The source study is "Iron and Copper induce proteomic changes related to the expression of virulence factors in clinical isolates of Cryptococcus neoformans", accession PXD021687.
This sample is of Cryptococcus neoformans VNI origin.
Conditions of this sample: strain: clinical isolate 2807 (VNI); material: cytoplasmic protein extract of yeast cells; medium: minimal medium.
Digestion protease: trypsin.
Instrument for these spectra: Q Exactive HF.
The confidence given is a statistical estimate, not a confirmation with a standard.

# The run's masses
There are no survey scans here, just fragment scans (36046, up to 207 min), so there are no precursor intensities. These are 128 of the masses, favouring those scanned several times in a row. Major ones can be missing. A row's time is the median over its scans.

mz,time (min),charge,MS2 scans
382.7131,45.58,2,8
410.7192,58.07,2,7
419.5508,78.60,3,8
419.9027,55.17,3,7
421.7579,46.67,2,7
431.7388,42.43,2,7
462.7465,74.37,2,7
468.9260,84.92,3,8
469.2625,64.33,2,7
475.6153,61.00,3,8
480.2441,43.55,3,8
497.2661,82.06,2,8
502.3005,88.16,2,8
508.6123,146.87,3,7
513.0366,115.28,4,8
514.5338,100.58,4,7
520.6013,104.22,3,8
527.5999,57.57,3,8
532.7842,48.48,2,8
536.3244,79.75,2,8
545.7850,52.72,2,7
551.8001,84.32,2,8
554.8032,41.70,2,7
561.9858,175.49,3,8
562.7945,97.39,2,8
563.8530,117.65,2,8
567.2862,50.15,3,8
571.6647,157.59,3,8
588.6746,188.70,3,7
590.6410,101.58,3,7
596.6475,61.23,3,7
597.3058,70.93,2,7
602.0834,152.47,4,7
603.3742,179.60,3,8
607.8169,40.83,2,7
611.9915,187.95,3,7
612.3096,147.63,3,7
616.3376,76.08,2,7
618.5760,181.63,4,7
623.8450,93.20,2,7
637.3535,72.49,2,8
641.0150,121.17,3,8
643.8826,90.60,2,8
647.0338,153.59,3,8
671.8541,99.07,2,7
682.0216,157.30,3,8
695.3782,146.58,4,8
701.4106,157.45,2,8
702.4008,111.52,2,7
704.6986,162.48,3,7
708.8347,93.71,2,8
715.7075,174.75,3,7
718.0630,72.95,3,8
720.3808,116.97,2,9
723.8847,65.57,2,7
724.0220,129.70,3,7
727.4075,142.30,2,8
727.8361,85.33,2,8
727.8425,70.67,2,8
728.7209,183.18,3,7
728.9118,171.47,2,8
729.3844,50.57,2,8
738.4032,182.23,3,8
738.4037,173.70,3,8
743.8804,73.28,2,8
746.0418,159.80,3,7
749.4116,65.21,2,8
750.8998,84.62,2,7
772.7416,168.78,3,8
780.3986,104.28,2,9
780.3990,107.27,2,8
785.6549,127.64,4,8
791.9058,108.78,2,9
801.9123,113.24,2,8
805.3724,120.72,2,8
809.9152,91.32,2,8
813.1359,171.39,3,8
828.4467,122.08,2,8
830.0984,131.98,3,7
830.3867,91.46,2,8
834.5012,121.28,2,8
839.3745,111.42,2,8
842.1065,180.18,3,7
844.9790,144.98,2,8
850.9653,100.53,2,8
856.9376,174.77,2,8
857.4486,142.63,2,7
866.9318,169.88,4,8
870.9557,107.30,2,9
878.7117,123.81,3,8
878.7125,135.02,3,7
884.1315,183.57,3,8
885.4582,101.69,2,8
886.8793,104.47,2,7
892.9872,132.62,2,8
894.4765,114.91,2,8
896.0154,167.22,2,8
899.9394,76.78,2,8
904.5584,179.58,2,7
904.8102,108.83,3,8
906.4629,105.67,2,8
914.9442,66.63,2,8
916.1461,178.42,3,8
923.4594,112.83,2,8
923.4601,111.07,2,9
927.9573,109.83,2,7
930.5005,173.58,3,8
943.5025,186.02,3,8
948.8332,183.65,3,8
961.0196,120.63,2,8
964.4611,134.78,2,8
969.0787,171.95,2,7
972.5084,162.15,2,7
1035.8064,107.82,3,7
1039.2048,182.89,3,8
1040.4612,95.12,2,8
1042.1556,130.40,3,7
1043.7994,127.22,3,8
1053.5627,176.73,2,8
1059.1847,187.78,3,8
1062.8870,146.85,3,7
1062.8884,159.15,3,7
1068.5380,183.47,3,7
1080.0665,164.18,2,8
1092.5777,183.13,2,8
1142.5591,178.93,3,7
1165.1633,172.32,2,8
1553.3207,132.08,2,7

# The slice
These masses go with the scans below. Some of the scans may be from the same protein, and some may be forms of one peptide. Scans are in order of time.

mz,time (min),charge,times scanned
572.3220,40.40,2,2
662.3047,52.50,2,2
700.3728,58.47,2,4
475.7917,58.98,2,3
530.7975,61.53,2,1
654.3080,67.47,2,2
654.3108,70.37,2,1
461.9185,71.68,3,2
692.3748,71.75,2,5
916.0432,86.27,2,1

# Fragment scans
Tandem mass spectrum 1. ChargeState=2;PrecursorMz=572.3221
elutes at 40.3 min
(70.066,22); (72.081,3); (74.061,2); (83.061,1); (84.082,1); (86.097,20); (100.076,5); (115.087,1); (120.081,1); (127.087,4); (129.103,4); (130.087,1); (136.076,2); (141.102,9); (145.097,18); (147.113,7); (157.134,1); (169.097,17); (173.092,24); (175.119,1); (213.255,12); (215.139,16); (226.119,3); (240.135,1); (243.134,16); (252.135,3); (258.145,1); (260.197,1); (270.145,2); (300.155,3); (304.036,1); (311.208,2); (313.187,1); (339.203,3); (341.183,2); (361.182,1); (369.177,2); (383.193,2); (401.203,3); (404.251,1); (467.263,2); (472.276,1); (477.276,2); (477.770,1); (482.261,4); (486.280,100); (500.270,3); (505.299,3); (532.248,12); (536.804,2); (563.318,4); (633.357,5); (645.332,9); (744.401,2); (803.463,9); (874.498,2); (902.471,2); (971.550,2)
Likeliest peptide: ATPAGLQTGSIK
ID confidence: 99%
Source protein: ATP synthase subunit beta (CNAG_05918, J9VPP7)
Assignments: 70.066: imm(P), 74.061: imm(T), 84.082: imm(K-NH3), 86.097: imm(L/I), 129.103: y1-H2O, 130.087: y1-NH3, 141.102: int(PA-CO), 145.097: a2, 147.113: y1, 169.097: int(PA), 173.092: b2, 226.119: int(PAG), 240.135: int(GSI-H2O), 252.135: b3-H2O, 258.145: int(GSI), 260.197: y2, 270.145: b3, 313.187: a4, 339.203: int(PAGL), 341.183: b4, 404.251: y4, 467.263: int(PAGLQ), 477.276: y10-H2O²⁺, 477.770: y10-NH3²⁺, 486.280: y10²⁺, 505.299: y5, 536.804: y11²⁺, 563.318: prec-H2O²⁺, 633.357: y6, 803.463: y8, 874.498: y9, 971.550: y10

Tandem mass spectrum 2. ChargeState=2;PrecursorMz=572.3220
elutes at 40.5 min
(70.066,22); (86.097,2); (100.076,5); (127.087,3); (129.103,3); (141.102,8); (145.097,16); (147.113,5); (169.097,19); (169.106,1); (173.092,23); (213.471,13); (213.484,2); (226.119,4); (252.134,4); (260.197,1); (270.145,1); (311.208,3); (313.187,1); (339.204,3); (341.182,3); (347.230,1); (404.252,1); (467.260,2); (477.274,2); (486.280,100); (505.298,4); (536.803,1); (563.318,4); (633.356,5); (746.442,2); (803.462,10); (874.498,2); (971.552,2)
The same precursor as scan 1 and at about the same time. The peaks in common include scan 1's y4, y5, y6, y8, y9, y10, y10²⁺ and y11²⁺.
Likeliest peptide: ATPAGLQTGSIK
ID confidence: 99%
Source protein: ATP synthase subunit beta (CNAG_05918, J9VPP7)
Assignments: 70.066: imm(P), 86.097: imm(L/I), 129.103: y1-H2O, 141.102: int(PA-CO), 145.097: a2, 147.113: y1, 169.097: int(PA), 173.092: b2, 226.119: int(PAG), 252.134: b3-H2O, 260.197: y2, 270.145: b3, 313.187: a4, 339.204: int(PAGL), 341.182: b4, 347.230: y3, 404.252: y4, 467.260: int(PAGLQ), 477.274: y10-H2O²⁺, 486.280: y10²⁺, 505.298: y5, 536.803: y11²⁺, 563.318: prec-H2O²⁺, 633.356: y6, 746.442: y7, 803.462: y8, 874.498: y9, 971.552: y10

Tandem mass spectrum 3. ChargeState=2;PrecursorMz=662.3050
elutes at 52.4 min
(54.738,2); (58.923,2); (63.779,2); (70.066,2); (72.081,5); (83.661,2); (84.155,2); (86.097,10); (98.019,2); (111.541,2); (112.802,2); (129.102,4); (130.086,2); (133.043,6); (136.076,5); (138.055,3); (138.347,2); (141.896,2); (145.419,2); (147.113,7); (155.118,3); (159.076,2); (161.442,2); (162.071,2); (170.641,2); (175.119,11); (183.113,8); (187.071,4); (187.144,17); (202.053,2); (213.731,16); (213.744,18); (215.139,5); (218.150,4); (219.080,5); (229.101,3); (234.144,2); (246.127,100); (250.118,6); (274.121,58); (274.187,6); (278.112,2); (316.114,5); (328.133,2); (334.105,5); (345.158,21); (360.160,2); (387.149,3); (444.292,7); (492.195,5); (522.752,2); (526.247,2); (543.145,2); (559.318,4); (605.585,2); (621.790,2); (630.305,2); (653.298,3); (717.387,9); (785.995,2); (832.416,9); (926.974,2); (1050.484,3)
Likeliest peptide: C[Carbamidomethyl]IAM[Oxidation]DGTDGLVR
ID confidence: 99%
Source protein: ATP synthase subunit beta (CNAG_05918, J9VPP7)
Assignments: 72.081: imm(V), 86.097: imm(L/I), 133.043: a1, 159.076: int(GT), 175.119: y1, 219.080: int(AM[Oxidation]), 246.127: a2, 274.121: b2, 274.187: y2, 334.105: int(AM[Oxidation]D), 345.158: b3, 444.292: y4, 492.195: b4, 559.318: y5, 630.305: prec-CH4SO²⁺, 653.298: prec-H2O²⁺, 717.387: y7, 832.416: y8, 1050.484: y10

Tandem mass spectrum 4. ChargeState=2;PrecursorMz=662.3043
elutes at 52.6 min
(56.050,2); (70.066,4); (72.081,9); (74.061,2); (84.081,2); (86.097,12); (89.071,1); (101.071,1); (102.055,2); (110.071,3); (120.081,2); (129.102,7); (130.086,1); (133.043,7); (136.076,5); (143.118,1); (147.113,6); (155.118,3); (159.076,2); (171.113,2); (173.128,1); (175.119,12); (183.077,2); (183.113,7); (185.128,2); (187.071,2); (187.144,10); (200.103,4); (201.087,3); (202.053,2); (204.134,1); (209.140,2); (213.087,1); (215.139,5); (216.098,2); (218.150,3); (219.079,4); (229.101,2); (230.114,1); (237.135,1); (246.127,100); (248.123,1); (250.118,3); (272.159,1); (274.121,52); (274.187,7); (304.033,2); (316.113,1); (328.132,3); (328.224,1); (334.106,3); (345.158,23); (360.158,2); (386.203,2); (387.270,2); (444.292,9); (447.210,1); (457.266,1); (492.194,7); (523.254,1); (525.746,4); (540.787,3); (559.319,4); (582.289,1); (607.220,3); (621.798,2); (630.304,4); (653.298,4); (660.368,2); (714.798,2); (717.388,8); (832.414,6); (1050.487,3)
The same precursor as scan 3 and at about the same time. Shared peaks include scan 3's b4, y1, y2, y4, y5, y7, y8 and y10.
Likeliest peptide: C[Carbamidomethyl]IAM[Oxidation]DGTDGLVR
ID confidence: 99%
Source protein: ATP synthase subunit beta (CNAG_05918, J9VPP7)
Assignments: 72.081: imm(V), 74.061: imm(T), 86.097: imm(L/I), 133.043: a1, 143.118: int(GL-CO), 159.076: int(GT), 171.113: int(GL), 175.119: y1, 185.128: int(IA), 219.079: int(AM[Oxidation]), 246.127: a2, 274.121: b2, 274.187: y2, 334.106: int(AM[Oxidation]D), 345.158: b3, 387.270: y3, 444.292: y4, 492.194: b4, 525.746: y10²⁺, 559.319: y5, 582.289: y11²⁺, 607.220: b5, 630.304: prec-CH4SO²⁺, 653.298: prec-H2O²⁺, 660.368: y6, 717.388: y7, 832.414: y8, 1050.487: y10

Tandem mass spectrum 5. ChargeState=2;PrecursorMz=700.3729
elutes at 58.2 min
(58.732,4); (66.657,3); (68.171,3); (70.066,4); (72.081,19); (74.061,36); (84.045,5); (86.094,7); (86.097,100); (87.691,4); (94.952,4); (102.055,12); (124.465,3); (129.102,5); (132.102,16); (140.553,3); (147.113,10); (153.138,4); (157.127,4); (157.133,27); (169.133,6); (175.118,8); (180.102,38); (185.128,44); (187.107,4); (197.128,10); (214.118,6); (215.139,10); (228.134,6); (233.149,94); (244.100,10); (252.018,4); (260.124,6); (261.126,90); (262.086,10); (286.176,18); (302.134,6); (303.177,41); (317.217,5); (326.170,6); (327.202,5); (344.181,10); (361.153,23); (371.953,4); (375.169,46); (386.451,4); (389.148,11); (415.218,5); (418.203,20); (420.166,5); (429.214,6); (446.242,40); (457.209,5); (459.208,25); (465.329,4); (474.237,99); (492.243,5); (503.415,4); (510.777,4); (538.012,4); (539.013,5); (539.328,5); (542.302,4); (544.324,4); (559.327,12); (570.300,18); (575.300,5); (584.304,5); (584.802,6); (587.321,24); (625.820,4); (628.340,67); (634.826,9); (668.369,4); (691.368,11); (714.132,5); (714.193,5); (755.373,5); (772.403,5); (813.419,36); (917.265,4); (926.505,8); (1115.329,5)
Likeliest peptide: IM[Oxidation]NVIGQPIDQR
ID confidence: 99%
Source protein: ATP synthase subunit beta (CNAG_05918, J9VPP7)
Assignments: 70.066: imm(P), 72.081: imm(V), 84.045: imm(Q-NH3), 86.097: imm(L/I), 175.118: y1, 197.128: b2-CH4SO, 214.118: int(NV), 261.126: b2, 262.086: int(M[Oxidation]N), 303.177: y2, 326.170: int(PID), 327.202: int(NVI), 361.153: int(M[Oxidation]NV), 375.169: b3, 418.203: y3, 446.242: a4, 457.209: b4-NH3, 474.237: b4, 559.327: a5, 570.300: b5-NH3, 587.321: b5, 628.340: y5, 634.826: y11-H2O²⁺, 668.369: prec-CH4SO²⁺, 691.368: prec-H2O²⁺, 755.373: b7-NH3, 772.403: b7, 813.419: y7, 926.505: y8

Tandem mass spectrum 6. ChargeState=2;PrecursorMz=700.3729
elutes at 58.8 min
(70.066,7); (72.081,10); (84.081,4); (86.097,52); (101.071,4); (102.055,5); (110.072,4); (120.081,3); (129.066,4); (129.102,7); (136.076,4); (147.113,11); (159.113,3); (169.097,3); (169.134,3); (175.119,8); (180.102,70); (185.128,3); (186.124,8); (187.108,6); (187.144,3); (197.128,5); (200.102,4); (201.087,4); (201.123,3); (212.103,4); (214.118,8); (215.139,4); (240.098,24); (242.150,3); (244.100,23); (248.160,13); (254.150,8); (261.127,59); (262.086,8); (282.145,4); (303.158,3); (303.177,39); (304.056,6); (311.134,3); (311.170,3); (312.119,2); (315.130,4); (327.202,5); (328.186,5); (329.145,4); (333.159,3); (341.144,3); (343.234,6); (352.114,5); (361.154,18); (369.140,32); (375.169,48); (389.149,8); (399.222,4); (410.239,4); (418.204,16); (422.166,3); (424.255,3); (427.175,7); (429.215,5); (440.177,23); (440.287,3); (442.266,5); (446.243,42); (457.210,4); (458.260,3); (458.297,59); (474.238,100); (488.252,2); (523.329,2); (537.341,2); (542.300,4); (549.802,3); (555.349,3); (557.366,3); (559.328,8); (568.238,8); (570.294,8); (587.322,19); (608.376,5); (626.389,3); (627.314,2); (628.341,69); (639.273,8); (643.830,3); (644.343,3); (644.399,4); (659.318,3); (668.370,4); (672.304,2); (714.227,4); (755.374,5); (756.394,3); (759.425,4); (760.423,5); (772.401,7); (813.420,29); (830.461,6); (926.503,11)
The same precursor as scan 5. Recurring here: that scan's b5, b7, y1, y2, y3, y5, y7 and y8.
Likeliest peptide: IM[Oxidation]NVIGQPIDQR
ID confidence: 99%
Source protein: ATP synthase subunit beta (CNAG_05918, J9VPP7)
Assignments: 70.066: imm(P), 72.081: imm(V), 86.097: imm(L/I), 101.071: imm(Q), 175.119: y1, 186.124: int(NV-CO), 197.128: b2-CH4SO, 214.118: int(NV), 261.127: b2, 262.086: int(M[Oxidation]N), 303.177: y2, 311.170: b3-CH4SO, 327.202: int(NVI), 361.154: int(M[Oxidation]NV), 375.169: b3, 410.239: b4-CH4SO, 418.204: y3, 446.243: a4, 457.210: b4-NH3, 474.238: b4, 559.328: a5, 570.294: b5-NH3, 587.322: b5, 627.314: b6-NH3, 628.341: y5, 643.830: y11²⁺, 644.343: b6, 668.370: prec-CH4SO²⁺, 755.374: b7-NH3, 756.394: y6, 772.401: b7, 813.420: y7, 926.503: y8

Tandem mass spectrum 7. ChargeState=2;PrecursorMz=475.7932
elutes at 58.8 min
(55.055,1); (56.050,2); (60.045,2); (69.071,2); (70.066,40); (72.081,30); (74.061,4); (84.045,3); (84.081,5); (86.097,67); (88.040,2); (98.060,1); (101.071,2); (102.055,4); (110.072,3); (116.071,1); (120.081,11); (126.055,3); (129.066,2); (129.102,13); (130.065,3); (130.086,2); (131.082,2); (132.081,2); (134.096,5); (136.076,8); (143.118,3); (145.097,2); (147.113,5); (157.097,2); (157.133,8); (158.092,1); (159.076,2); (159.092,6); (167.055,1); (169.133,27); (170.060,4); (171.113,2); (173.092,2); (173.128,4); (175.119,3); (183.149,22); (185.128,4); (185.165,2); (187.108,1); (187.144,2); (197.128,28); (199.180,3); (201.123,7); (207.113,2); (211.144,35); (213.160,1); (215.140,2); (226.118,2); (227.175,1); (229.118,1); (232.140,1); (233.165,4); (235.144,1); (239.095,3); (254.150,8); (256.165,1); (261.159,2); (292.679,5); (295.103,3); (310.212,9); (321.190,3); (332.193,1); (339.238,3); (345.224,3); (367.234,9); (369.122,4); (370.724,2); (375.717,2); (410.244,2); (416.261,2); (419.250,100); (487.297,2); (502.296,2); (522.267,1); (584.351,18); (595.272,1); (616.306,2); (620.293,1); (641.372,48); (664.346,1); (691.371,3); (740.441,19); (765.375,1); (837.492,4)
Likeliest peptide: IPVGPAALGR
ID confidence: 99%
Source protein: ATP synthase subunit beta (CNAG_05918, J9VPP7)
Assignments: 70.066: imm(P), 72.081: imm(V), 86.097: imm(L/I), 129.102: int(VG-CO), 143.118: int(LG-CO), 157.097: int(VG), 157.133: int(AL-CO), 158.092: y1-NH3, 169.133: int(PV-CO), 171.113: int(LG), 175.119: y1, 183.149: a2, 185.128: int(AL), 197.128: int(PV), 211.144: b2, 226.118: int(GPA), 232.140: y2, 254.150: int(PVG), 256.165: int(AAL), 292.679: y6²⁺, 310.212: b3, 321.190: y7²⁺, 339.238: a4, 345.224: y3, 367.234: b4, 370.724: y8²⁺, 416.261: y4, 419.250: y9²⁺, 487.297: y5, 584.351: y6, 641.372: y7, 740.441: y8, 837.492: y9

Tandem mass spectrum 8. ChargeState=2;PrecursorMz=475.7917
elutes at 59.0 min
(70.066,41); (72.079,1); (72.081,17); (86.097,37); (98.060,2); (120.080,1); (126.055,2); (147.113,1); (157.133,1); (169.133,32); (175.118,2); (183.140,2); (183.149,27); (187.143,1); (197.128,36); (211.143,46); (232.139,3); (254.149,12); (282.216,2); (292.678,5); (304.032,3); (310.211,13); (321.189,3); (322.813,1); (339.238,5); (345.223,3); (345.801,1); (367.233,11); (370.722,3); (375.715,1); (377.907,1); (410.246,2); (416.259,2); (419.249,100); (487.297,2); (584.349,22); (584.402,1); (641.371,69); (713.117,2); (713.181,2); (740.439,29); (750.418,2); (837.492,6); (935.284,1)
Same precursor as scan 7 and at about the same time. Shared peaks include that scan's y6, y6²⁺, y7, y7²⁺, y8, y8²⁺, y9 and y9²⁺.
Likeliest peptide: IPVGPAALGR
ID confidence: 99%
Source protein: ATP synthase subunit beta (CNAG_05918, J9VPP7)
Assignments: 70.066: imm(P), 72.081: imm(V), 86.097: imm(L/I), 169.133: int(PV-CO), 175.118: y1, 183.149: a2, 197.128: int(PV), 211.143: b2, 232.139: y2, 254.149: int(PVG), 282.216: a3, 292.678: y6²⁺, 310.211: b3, 321.189: y7²⁺, 339.238: a4, 345.223: y3, 367.233: b4, 370.722: y8²⁺, 416.259: y4, 419.249: y9²⁺, 487.297: y5, 584.349: y6, 641.371: y7, 740.439: y8, 837.492: y9

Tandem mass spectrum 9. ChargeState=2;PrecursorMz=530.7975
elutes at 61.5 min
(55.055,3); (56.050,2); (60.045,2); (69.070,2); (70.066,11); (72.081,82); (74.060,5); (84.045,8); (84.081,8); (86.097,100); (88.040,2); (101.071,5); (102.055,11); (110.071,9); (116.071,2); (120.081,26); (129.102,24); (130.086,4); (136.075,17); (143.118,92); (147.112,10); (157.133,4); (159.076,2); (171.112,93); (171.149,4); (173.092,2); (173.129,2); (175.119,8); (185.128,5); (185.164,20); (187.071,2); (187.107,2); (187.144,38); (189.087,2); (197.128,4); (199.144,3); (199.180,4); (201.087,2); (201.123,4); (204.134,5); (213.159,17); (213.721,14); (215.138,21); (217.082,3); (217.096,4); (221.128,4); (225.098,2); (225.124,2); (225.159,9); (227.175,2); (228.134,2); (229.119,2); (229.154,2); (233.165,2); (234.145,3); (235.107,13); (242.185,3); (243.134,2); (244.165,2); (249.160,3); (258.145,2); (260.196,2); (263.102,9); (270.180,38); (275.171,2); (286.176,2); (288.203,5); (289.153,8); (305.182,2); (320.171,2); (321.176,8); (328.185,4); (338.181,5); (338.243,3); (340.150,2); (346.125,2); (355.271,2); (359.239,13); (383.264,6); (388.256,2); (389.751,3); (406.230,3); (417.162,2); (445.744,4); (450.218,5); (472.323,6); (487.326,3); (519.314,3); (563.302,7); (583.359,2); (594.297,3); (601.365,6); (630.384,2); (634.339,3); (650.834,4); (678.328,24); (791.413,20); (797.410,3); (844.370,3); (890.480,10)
Likeliest peptide: AVVLDLESSK
ID confidence: 99%
Source protein: Biotin-[acetyl-CoA-carboxylase] ligase (CNAG_01565, J9W123)
Assignments: 60.045: imm(S), 72.081: imm(V), 84.045: imm(E-H2O), 84.081: imm(K-NH3), 86.097: imm(L/I), 88.040: imm(D), 102.055: imm(E), 129.102: y1-H2O, 130.086: y1-NH3, 143.118: a2, 147.112: y1, 171.112: b2, 171.149: int(VV-CO), 185.164: int(VL-CO), 189.087: int(ES-CO), 199.144: int(VV), 201.123: int(LD-CO), 213.159: int(VL), 215.138: int(LE-CO), 217.082: int(ES), 225.124: int(LE-H2O), 229.119: int(LD), 234.145: y2, 242.185: a3, 243.134: int(LE), 270.180: b3, 321.176: y3, 328.185: int(VLD), 355.271: a4, 383.264: b4, 445.744: y8²⁺, 450.218: y4, 563.302: y5, 678.328: y6, 791.413: y7, 890.480: y8

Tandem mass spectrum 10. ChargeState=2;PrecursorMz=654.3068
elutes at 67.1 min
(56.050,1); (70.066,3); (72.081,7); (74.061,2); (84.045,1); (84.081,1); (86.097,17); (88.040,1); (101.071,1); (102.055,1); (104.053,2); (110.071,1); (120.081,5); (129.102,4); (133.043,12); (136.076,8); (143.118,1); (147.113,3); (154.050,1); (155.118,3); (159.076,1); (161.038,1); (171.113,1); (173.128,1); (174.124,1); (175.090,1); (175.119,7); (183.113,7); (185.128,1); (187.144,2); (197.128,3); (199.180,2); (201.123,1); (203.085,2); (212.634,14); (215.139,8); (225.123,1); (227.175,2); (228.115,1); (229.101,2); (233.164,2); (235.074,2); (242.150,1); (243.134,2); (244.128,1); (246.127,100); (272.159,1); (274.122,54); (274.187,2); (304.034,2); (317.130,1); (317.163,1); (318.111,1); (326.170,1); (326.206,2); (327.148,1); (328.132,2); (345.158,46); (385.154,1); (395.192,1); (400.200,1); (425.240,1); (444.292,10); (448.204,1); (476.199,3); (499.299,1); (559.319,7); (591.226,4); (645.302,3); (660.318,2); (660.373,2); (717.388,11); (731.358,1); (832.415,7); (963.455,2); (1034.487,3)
Relative to scan 4, this peptide measures about 16.00 Da lighter. Recurring here: that scan's b3, y1, y2, y4, y5, y6, y7 and y8. Shifted by that mass: scan 4's b4 to 476.199, b5 to 591.226, y10 to 1034.487.
Likeliest peptide: C[Carbamidomethyl]IAMDGTDGLVR
ID confidence: 99%
Source protein: ATP synthase subunit beta (CNAG_05918, J9VPP7)
Assignments: 72.081: imm(V), 74.061: imm(T), 86.097: imm(L/I), 88.040: imm(D), 104.053: imm(M), 133.043: a1, 143.118: int(GL-CO), 159.076: int(GT), 171.113: int(GL), 175.090: int(AM-CO), 175.119: y1, 185.128: int(IA), 203.085: int(AM), 246.127: a2, 274.122: b2, 274.187: y2, 317.163: a3, 318.111: int(AMD), 327.148: b3-H2O, 345.158: b3, 444.292: y4, 448.204: a4, 476.199: b4, 559.319: y5, 591.226: b5, 645.302: prec-H2O²⁺, 660.373: y6, 717.388: y7, 832.415: y8, 963.455: y9, 1034.487: y10

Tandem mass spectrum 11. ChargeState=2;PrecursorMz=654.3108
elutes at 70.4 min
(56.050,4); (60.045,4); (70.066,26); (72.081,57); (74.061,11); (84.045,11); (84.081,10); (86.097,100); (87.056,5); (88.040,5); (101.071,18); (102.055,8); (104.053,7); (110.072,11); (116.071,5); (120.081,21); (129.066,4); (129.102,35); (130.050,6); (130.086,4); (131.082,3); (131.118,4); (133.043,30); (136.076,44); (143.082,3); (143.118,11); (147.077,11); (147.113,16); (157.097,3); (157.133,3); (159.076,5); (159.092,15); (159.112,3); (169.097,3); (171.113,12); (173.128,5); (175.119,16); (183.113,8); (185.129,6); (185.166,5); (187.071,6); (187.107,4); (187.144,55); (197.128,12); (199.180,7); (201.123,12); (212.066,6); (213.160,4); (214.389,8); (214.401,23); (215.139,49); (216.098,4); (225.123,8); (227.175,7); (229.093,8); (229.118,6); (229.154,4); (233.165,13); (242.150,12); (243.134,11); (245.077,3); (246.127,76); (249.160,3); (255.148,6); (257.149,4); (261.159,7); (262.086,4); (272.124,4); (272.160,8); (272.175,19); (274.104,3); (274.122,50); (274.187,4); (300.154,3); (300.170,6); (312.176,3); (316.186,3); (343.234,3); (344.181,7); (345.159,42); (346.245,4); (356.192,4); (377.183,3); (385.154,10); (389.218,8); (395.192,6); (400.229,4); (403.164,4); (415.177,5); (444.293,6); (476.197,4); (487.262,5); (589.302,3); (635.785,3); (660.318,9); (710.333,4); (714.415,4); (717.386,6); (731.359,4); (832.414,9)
The same precursor as scan 10, but 3 min later. The peaks in common include scan 10's b2, b3, b4, y1, y2, y4, y7 and y8.
Likeliest peptide: C[Carbamidomethyl]IAMDGTDGLVR
ID confidence: 95%
Source protein: ATP synthase subunit beta (CNAG_05918, J9VPP7)
Assignments: 72.081: imm(V), 74.061: imm(T), 86.097: imm(L/I), 88.040: imm(D), 104.053: imm(M), 133.043: a1, 175.119: y1, 246.127: a2, 274.104: int(DGT), 274.122: b2, 274.187: y2, 345.159: b3, 444.293: y4, 476.197: b4, 717.386: y7, 832.414: y8

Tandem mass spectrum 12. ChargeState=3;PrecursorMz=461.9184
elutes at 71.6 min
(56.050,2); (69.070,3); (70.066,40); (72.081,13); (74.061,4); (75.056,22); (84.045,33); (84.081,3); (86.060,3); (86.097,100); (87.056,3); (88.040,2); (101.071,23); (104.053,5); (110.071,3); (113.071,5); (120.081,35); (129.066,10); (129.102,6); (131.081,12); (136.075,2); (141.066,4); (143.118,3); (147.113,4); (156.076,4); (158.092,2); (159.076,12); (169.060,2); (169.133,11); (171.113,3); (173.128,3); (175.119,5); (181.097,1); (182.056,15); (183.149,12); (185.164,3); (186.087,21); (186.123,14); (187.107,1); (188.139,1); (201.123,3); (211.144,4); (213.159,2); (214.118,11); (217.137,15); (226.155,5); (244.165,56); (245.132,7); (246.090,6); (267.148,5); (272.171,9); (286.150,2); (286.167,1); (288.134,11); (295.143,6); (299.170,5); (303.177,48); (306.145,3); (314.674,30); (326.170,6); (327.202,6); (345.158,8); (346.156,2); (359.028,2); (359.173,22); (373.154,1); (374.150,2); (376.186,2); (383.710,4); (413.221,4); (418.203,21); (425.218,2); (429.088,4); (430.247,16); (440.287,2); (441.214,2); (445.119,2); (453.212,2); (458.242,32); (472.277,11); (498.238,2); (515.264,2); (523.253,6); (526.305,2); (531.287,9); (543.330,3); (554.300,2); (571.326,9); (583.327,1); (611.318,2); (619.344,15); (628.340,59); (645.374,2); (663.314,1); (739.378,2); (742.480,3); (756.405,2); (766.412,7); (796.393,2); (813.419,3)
Against scan 5, this peptide measures about 16.00 Da lighter. Shared peaks include that scan's y1, y2, y3 and y7. Moved by the same mass: scan 5's b2 to 245.132, b3 to 359.173, b4 to 458.242, b5 to 571.326, b7 to 756.405.
Likeliest peptide: IMNVIGQPIDQR
ID confidence: 99%
Source protein: ATP synthase subunit beta (CNAG_05918, J9VPP7)
Assignments: 70.066: imm(P), 72.081: imm(V), 84.045: imm(Q-NH3), 86.097: imm(L/I), 87.056: imm(N), 88.040: imm(D), 101.071: imm(Q), 104.053: imm(M), 143.118: int(IG-CO), 158.092: y1-NH3, 171.113: int(IG), 175.119: y1, 183.149: int(PI-CO), 185.164: int(VI-CO), 186.087: int(GQ), 186.123: int(NV-CO), 211.144: int(PI), 213.159: int(VI), 214.118: int(NV), 217.137: a2, 245.132: b2, 246.090: int(MN), 286.150: y2-NH3, 299.170: int(IGQ), 303.177: y2, 314.674: y5²⁺, 326.170: int(PID), 327.202: int(NVI), 345.158: int(MNV), 359.173: b3, 418.203: y3, 430.247: a4, 441.214: b4-NH3, 458.242: b4, 531.287: y4, 543.330: a5, 554.300: b5-NH3, 571.326: b5, 611.318: b6-NH3, 739.378: b7-NH3, 756.405: b7, 796.393: y7-NH3, 813.419: y7
Probable co-eluting peptide: GTFFIDPK [z=2] - 147.113: y1, 159.076: b2, 244.165: y2, 306.145: b3, 453.212: b4, 472.277: y4, 619.344: y5, 766.412: y6

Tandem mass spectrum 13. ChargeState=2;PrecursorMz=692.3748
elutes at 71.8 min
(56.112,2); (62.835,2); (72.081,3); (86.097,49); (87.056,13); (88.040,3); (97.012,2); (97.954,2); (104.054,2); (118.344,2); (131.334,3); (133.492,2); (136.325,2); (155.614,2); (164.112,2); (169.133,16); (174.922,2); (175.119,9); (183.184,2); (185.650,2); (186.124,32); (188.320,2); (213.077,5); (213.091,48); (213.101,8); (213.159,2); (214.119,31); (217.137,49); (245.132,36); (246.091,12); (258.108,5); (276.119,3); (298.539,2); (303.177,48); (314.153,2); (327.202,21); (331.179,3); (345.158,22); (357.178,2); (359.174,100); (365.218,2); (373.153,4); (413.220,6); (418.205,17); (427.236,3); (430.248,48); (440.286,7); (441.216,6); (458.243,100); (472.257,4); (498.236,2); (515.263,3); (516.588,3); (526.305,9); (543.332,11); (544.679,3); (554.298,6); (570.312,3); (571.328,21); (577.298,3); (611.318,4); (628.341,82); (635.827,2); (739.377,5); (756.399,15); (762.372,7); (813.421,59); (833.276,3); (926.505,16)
Same neutral mass as scan 12, in a different charge state and at about the same time. The peaks in common include that scan's b3, b4, b5, b7, y1, y2, y3 and y7.
Likeliest peptide: IMNVIGQPIDQR
ID confidence: 99%
Source protein: ATP synthase subunit beta (CNAG_05918, J9VPP7)
Assignments: 72.081: imm(V), 86.097: imm(L/I), 87.056: imm(N), 88.040: imm(D), 104.054: imm(M), 175.119: y1, 186.124: int(NV-CO), 213.159: int(VI), 214.119: int(NV), 217.137: a2, 245.132: b2, 246.091: int(MN), 303.177: y2, 327.202: int(NVI), 331.179: a3, 345.158: int(MNV), 357.178: int(IDQ), 359.174: b3, 418.205: y3, 430.248: a4, 441.216: b4-NH3, 458.243: b4, 543.332: a5, 554.298: b5-NH3, 570.312: y10²⁺, 571.328: b5, 611.318: b6-NH3, 635.827: y11²⁺, 739.377: b7-NH3, 756.399: b7, 813.421: y7, 926.505: y8

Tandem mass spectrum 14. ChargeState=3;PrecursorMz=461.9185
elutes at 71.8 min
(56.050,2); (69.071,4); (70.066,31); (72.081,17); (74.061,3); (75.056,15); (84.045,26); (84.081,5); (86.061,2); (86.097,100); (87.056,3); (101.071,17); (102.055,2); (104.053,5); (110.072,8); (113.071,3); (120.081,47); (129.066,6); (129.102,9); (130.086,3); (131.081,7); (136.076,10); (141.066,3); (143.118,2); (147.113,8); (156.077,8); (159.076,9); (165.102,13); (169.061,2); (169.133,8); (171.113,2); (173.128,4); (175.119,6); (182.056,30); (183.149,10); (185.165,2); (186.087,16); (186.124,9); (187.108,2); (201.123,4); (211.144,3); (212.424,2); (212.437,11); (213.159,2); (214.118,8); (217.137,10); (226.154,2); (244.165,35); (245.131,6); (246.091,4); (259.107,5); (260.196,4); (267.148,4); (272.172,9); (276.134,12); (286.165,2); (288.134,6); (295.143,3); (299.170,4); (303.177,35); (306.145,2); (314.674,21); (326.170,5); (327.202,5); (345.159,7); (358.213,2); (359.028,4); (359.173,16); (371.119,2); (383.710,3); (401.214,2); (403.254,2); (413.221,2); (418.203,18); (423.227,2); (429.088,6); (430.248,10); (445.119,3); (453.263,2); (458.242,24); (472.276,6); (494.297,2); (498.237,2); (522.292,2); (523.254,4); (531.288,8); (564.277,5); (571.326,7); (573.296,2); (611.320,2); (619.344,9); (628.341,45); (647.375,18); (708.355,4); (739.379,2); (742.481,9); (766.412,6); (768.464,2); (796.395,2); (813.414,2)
Same precursor as scan 12 and at about the same time. Shared peaks include scan 12's b4, b5, y1, y2, y3, y4, y5²⁺ and y7.
Likeliest peptide: IMNVIGQPIDQR
ID confidence: 99%
Source protein: ATP synthase subunit beta (CNAG_05918, J9VPP7)
Assignments: 70.066: imm(P), 72.081: imm(V), 84.045: imm(Q-NH3), 86.097: imm(L/I), 87.056: imm(N), 101.071: imm(Q), 104.053: imm(M), 175.119: y1, 217.137: a2, 245.131: b2, 299.170: int(IGQ), 303.177: y2, 314.674: y5²⁺, 326.170: int(PID), 327.202: int(NVI), 345.159: int(MNV), 359.173: b3, 418.203: y3, 430.248: a4, 458.242: b4, 531.288: y4, 571.326: b5, 611.320: b6-NH3, 628.341: b6, 739.379: b7-NH3, 796.395: y7-NH3, 813.414: y7
Probable co-eluting peptide: GTFFIDPK [z=2] - 147.113: y1, 159.076: b2, 244.165: y2, 306.145: b3, 472.276: y4, 619.344: y5, 766.412: y6

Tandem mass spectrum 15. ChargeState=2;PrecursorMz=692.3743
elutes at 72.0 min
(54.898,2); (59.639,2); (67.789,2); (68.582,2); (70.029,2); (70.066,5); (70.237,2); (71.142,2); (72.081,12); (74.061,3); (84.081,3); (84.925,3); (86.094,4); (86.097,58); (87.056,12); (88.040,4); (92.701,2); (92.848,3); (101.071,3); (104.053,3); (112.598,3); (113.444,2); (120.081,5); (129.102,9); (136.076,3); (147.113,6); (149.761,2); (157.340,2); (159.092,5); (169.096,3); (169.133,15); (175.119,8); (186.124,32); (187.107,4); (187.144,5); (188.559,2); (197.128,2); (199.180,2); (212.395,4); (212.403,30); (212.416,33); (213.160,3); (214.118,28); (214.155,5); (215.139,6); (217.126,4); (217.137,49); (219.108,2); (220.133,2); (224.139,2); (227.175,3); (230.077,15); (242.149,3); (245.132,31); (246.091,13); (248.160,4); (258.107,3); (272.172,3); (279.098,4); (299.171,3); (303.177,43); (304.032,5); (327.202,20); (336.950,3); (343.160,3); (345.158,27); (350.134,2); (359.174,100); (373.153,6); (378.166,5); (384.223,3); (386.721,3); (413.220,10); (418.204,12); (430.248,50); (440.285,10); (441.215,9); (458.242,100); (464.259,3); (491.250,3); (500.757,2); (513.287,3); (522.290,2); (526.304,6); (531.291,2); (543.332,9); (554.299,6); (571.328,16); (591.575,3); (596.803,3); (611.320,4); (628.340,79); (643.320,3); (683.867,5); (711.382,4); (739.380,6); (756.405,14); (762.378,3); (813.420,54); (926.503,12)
Same neutral mass as scan 14, in a different charge state and at about the same time. Shared peaks include scan 14's b3, b4, b5, y1, y2, y3, y4 and y7.
Likeliest peptide: IMNVIGQPIDQR
ID confidence: 99%
Source protein: ATP synthase subunit beta (CNAG_05918, J9VPP7)
Assignments: 70.066: imm(P), 72.081: imm(V), 86.097: imm(L/I), 87.056: imm(N), 88.040: imm(D), 101.071: imm(Q), 104.053: imm(M), 175.119: y1, 186.124: int(NV-CO), 213.160: int(VI), 214.118: int(NV), 217.137: a2, 245.132: b2, 246.091: int(MN), 299.171: int(IGQ), 303.177: y2, 327.202: int(NVI), 345.158: int(MNV), 359.174: b3, 384.223: int(NVIG), 418.204: y3, 430.248: a4, 441.215: b4-NH3, 458.242: b4, 513.287: y9²⁺, 531.291: y4, 543.332: a5, 554.299: b5-NH3, 571.328: b5, 611.320: b6-NH3, 739.380: b7-NH3, 756.405: b7, 813.420: y7, 926.503: y8

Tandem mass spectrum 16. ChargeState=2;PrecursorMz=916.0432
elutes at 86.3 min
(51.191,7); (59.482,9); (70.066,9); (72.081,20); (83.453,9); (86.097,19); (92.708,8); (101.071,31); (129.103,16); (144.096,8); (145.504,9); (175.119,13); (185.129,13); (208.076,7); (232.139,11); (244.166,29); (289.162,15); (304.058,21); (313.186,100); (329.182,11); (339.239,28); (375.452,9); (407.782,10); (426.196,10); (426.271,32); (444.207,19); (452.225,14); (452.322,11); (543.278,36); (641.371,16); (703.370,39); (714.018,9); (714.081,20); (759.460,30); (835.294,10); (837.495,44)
Relative to scan 7, this peptide measures about 880.50 Da heavier. Shared peaks include scan 7's y1, y2, y7 and y9.
Likeliest peptide: VVDTGAPIKIPVGPAALGR
ID confidence: 90%
Source protein: ATP synthase subunit beta (CNAG_05918, J9VPP7)
Assignments: 70.066: imm(P), 72.081: imm(V), 86.097: imm(L/I), 175.119: y1, 232.139: y2, 313.186: int(AALG), 339.239: int(PIK), 452.322: int(PIKI), 543.278: b6, 641.371: y7, 759.460: y16²⁺, 837.495: y9

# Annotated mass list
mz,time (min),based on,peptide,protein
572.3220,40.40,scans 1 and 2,ATPAGLQTGSIK,ATP synthase subunit beta (J9VPP7)
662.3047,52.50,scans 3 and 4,C[Carbamidomethyl]IAM[Oxidation]DGTDGLVR,ATP synthase subunit beta (J9VPP7)
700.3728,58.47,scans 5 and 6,IM[Oxidation]NVIGQPIDQR,ATP synthase subunit beta (J9VPP7)
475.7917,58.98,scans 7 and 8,IPVGPAALGR,ATP synthase subunit beta (J9VPP7)
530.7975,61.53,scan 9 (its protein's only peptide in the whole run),AVVLDLESSK,Biotin-[acetyl-CoA-carboxylase] ligase (J9W123) (rests on one peptide)
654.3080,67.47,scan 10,C[Carbamidomethyl]IAMDGTDGLVR,ATP synthase subunit beta (J9VPP7)
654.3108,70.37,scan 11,C[Carbamidomethyl]IAMDGTDGLVR,ATP synthase subunit beta (J9VPP7)
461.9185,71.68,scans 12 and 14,IMNVIGQPIDQR,ATP synthase subunit beta (J9VPP7)
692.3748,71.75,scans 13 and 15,IMNVIGQPIDQR,ATP synthase subunit beta (J9VPP7)
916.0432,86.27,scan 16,VVDTGAPIKIPVGPAALGR,ATP synthase subunit beta (J9VPP7)

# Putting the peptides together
- Scans 1, 2, 3, 4, 5, 6, 7, 8, 10, 11, 12, 13, 14, 15 and 16: 5 peptides of ATP synthase subunit beta (CNAG_05918, J9VPP7). These scans cover residues 64-75, 129-140 and 144-174 of its 547 residues.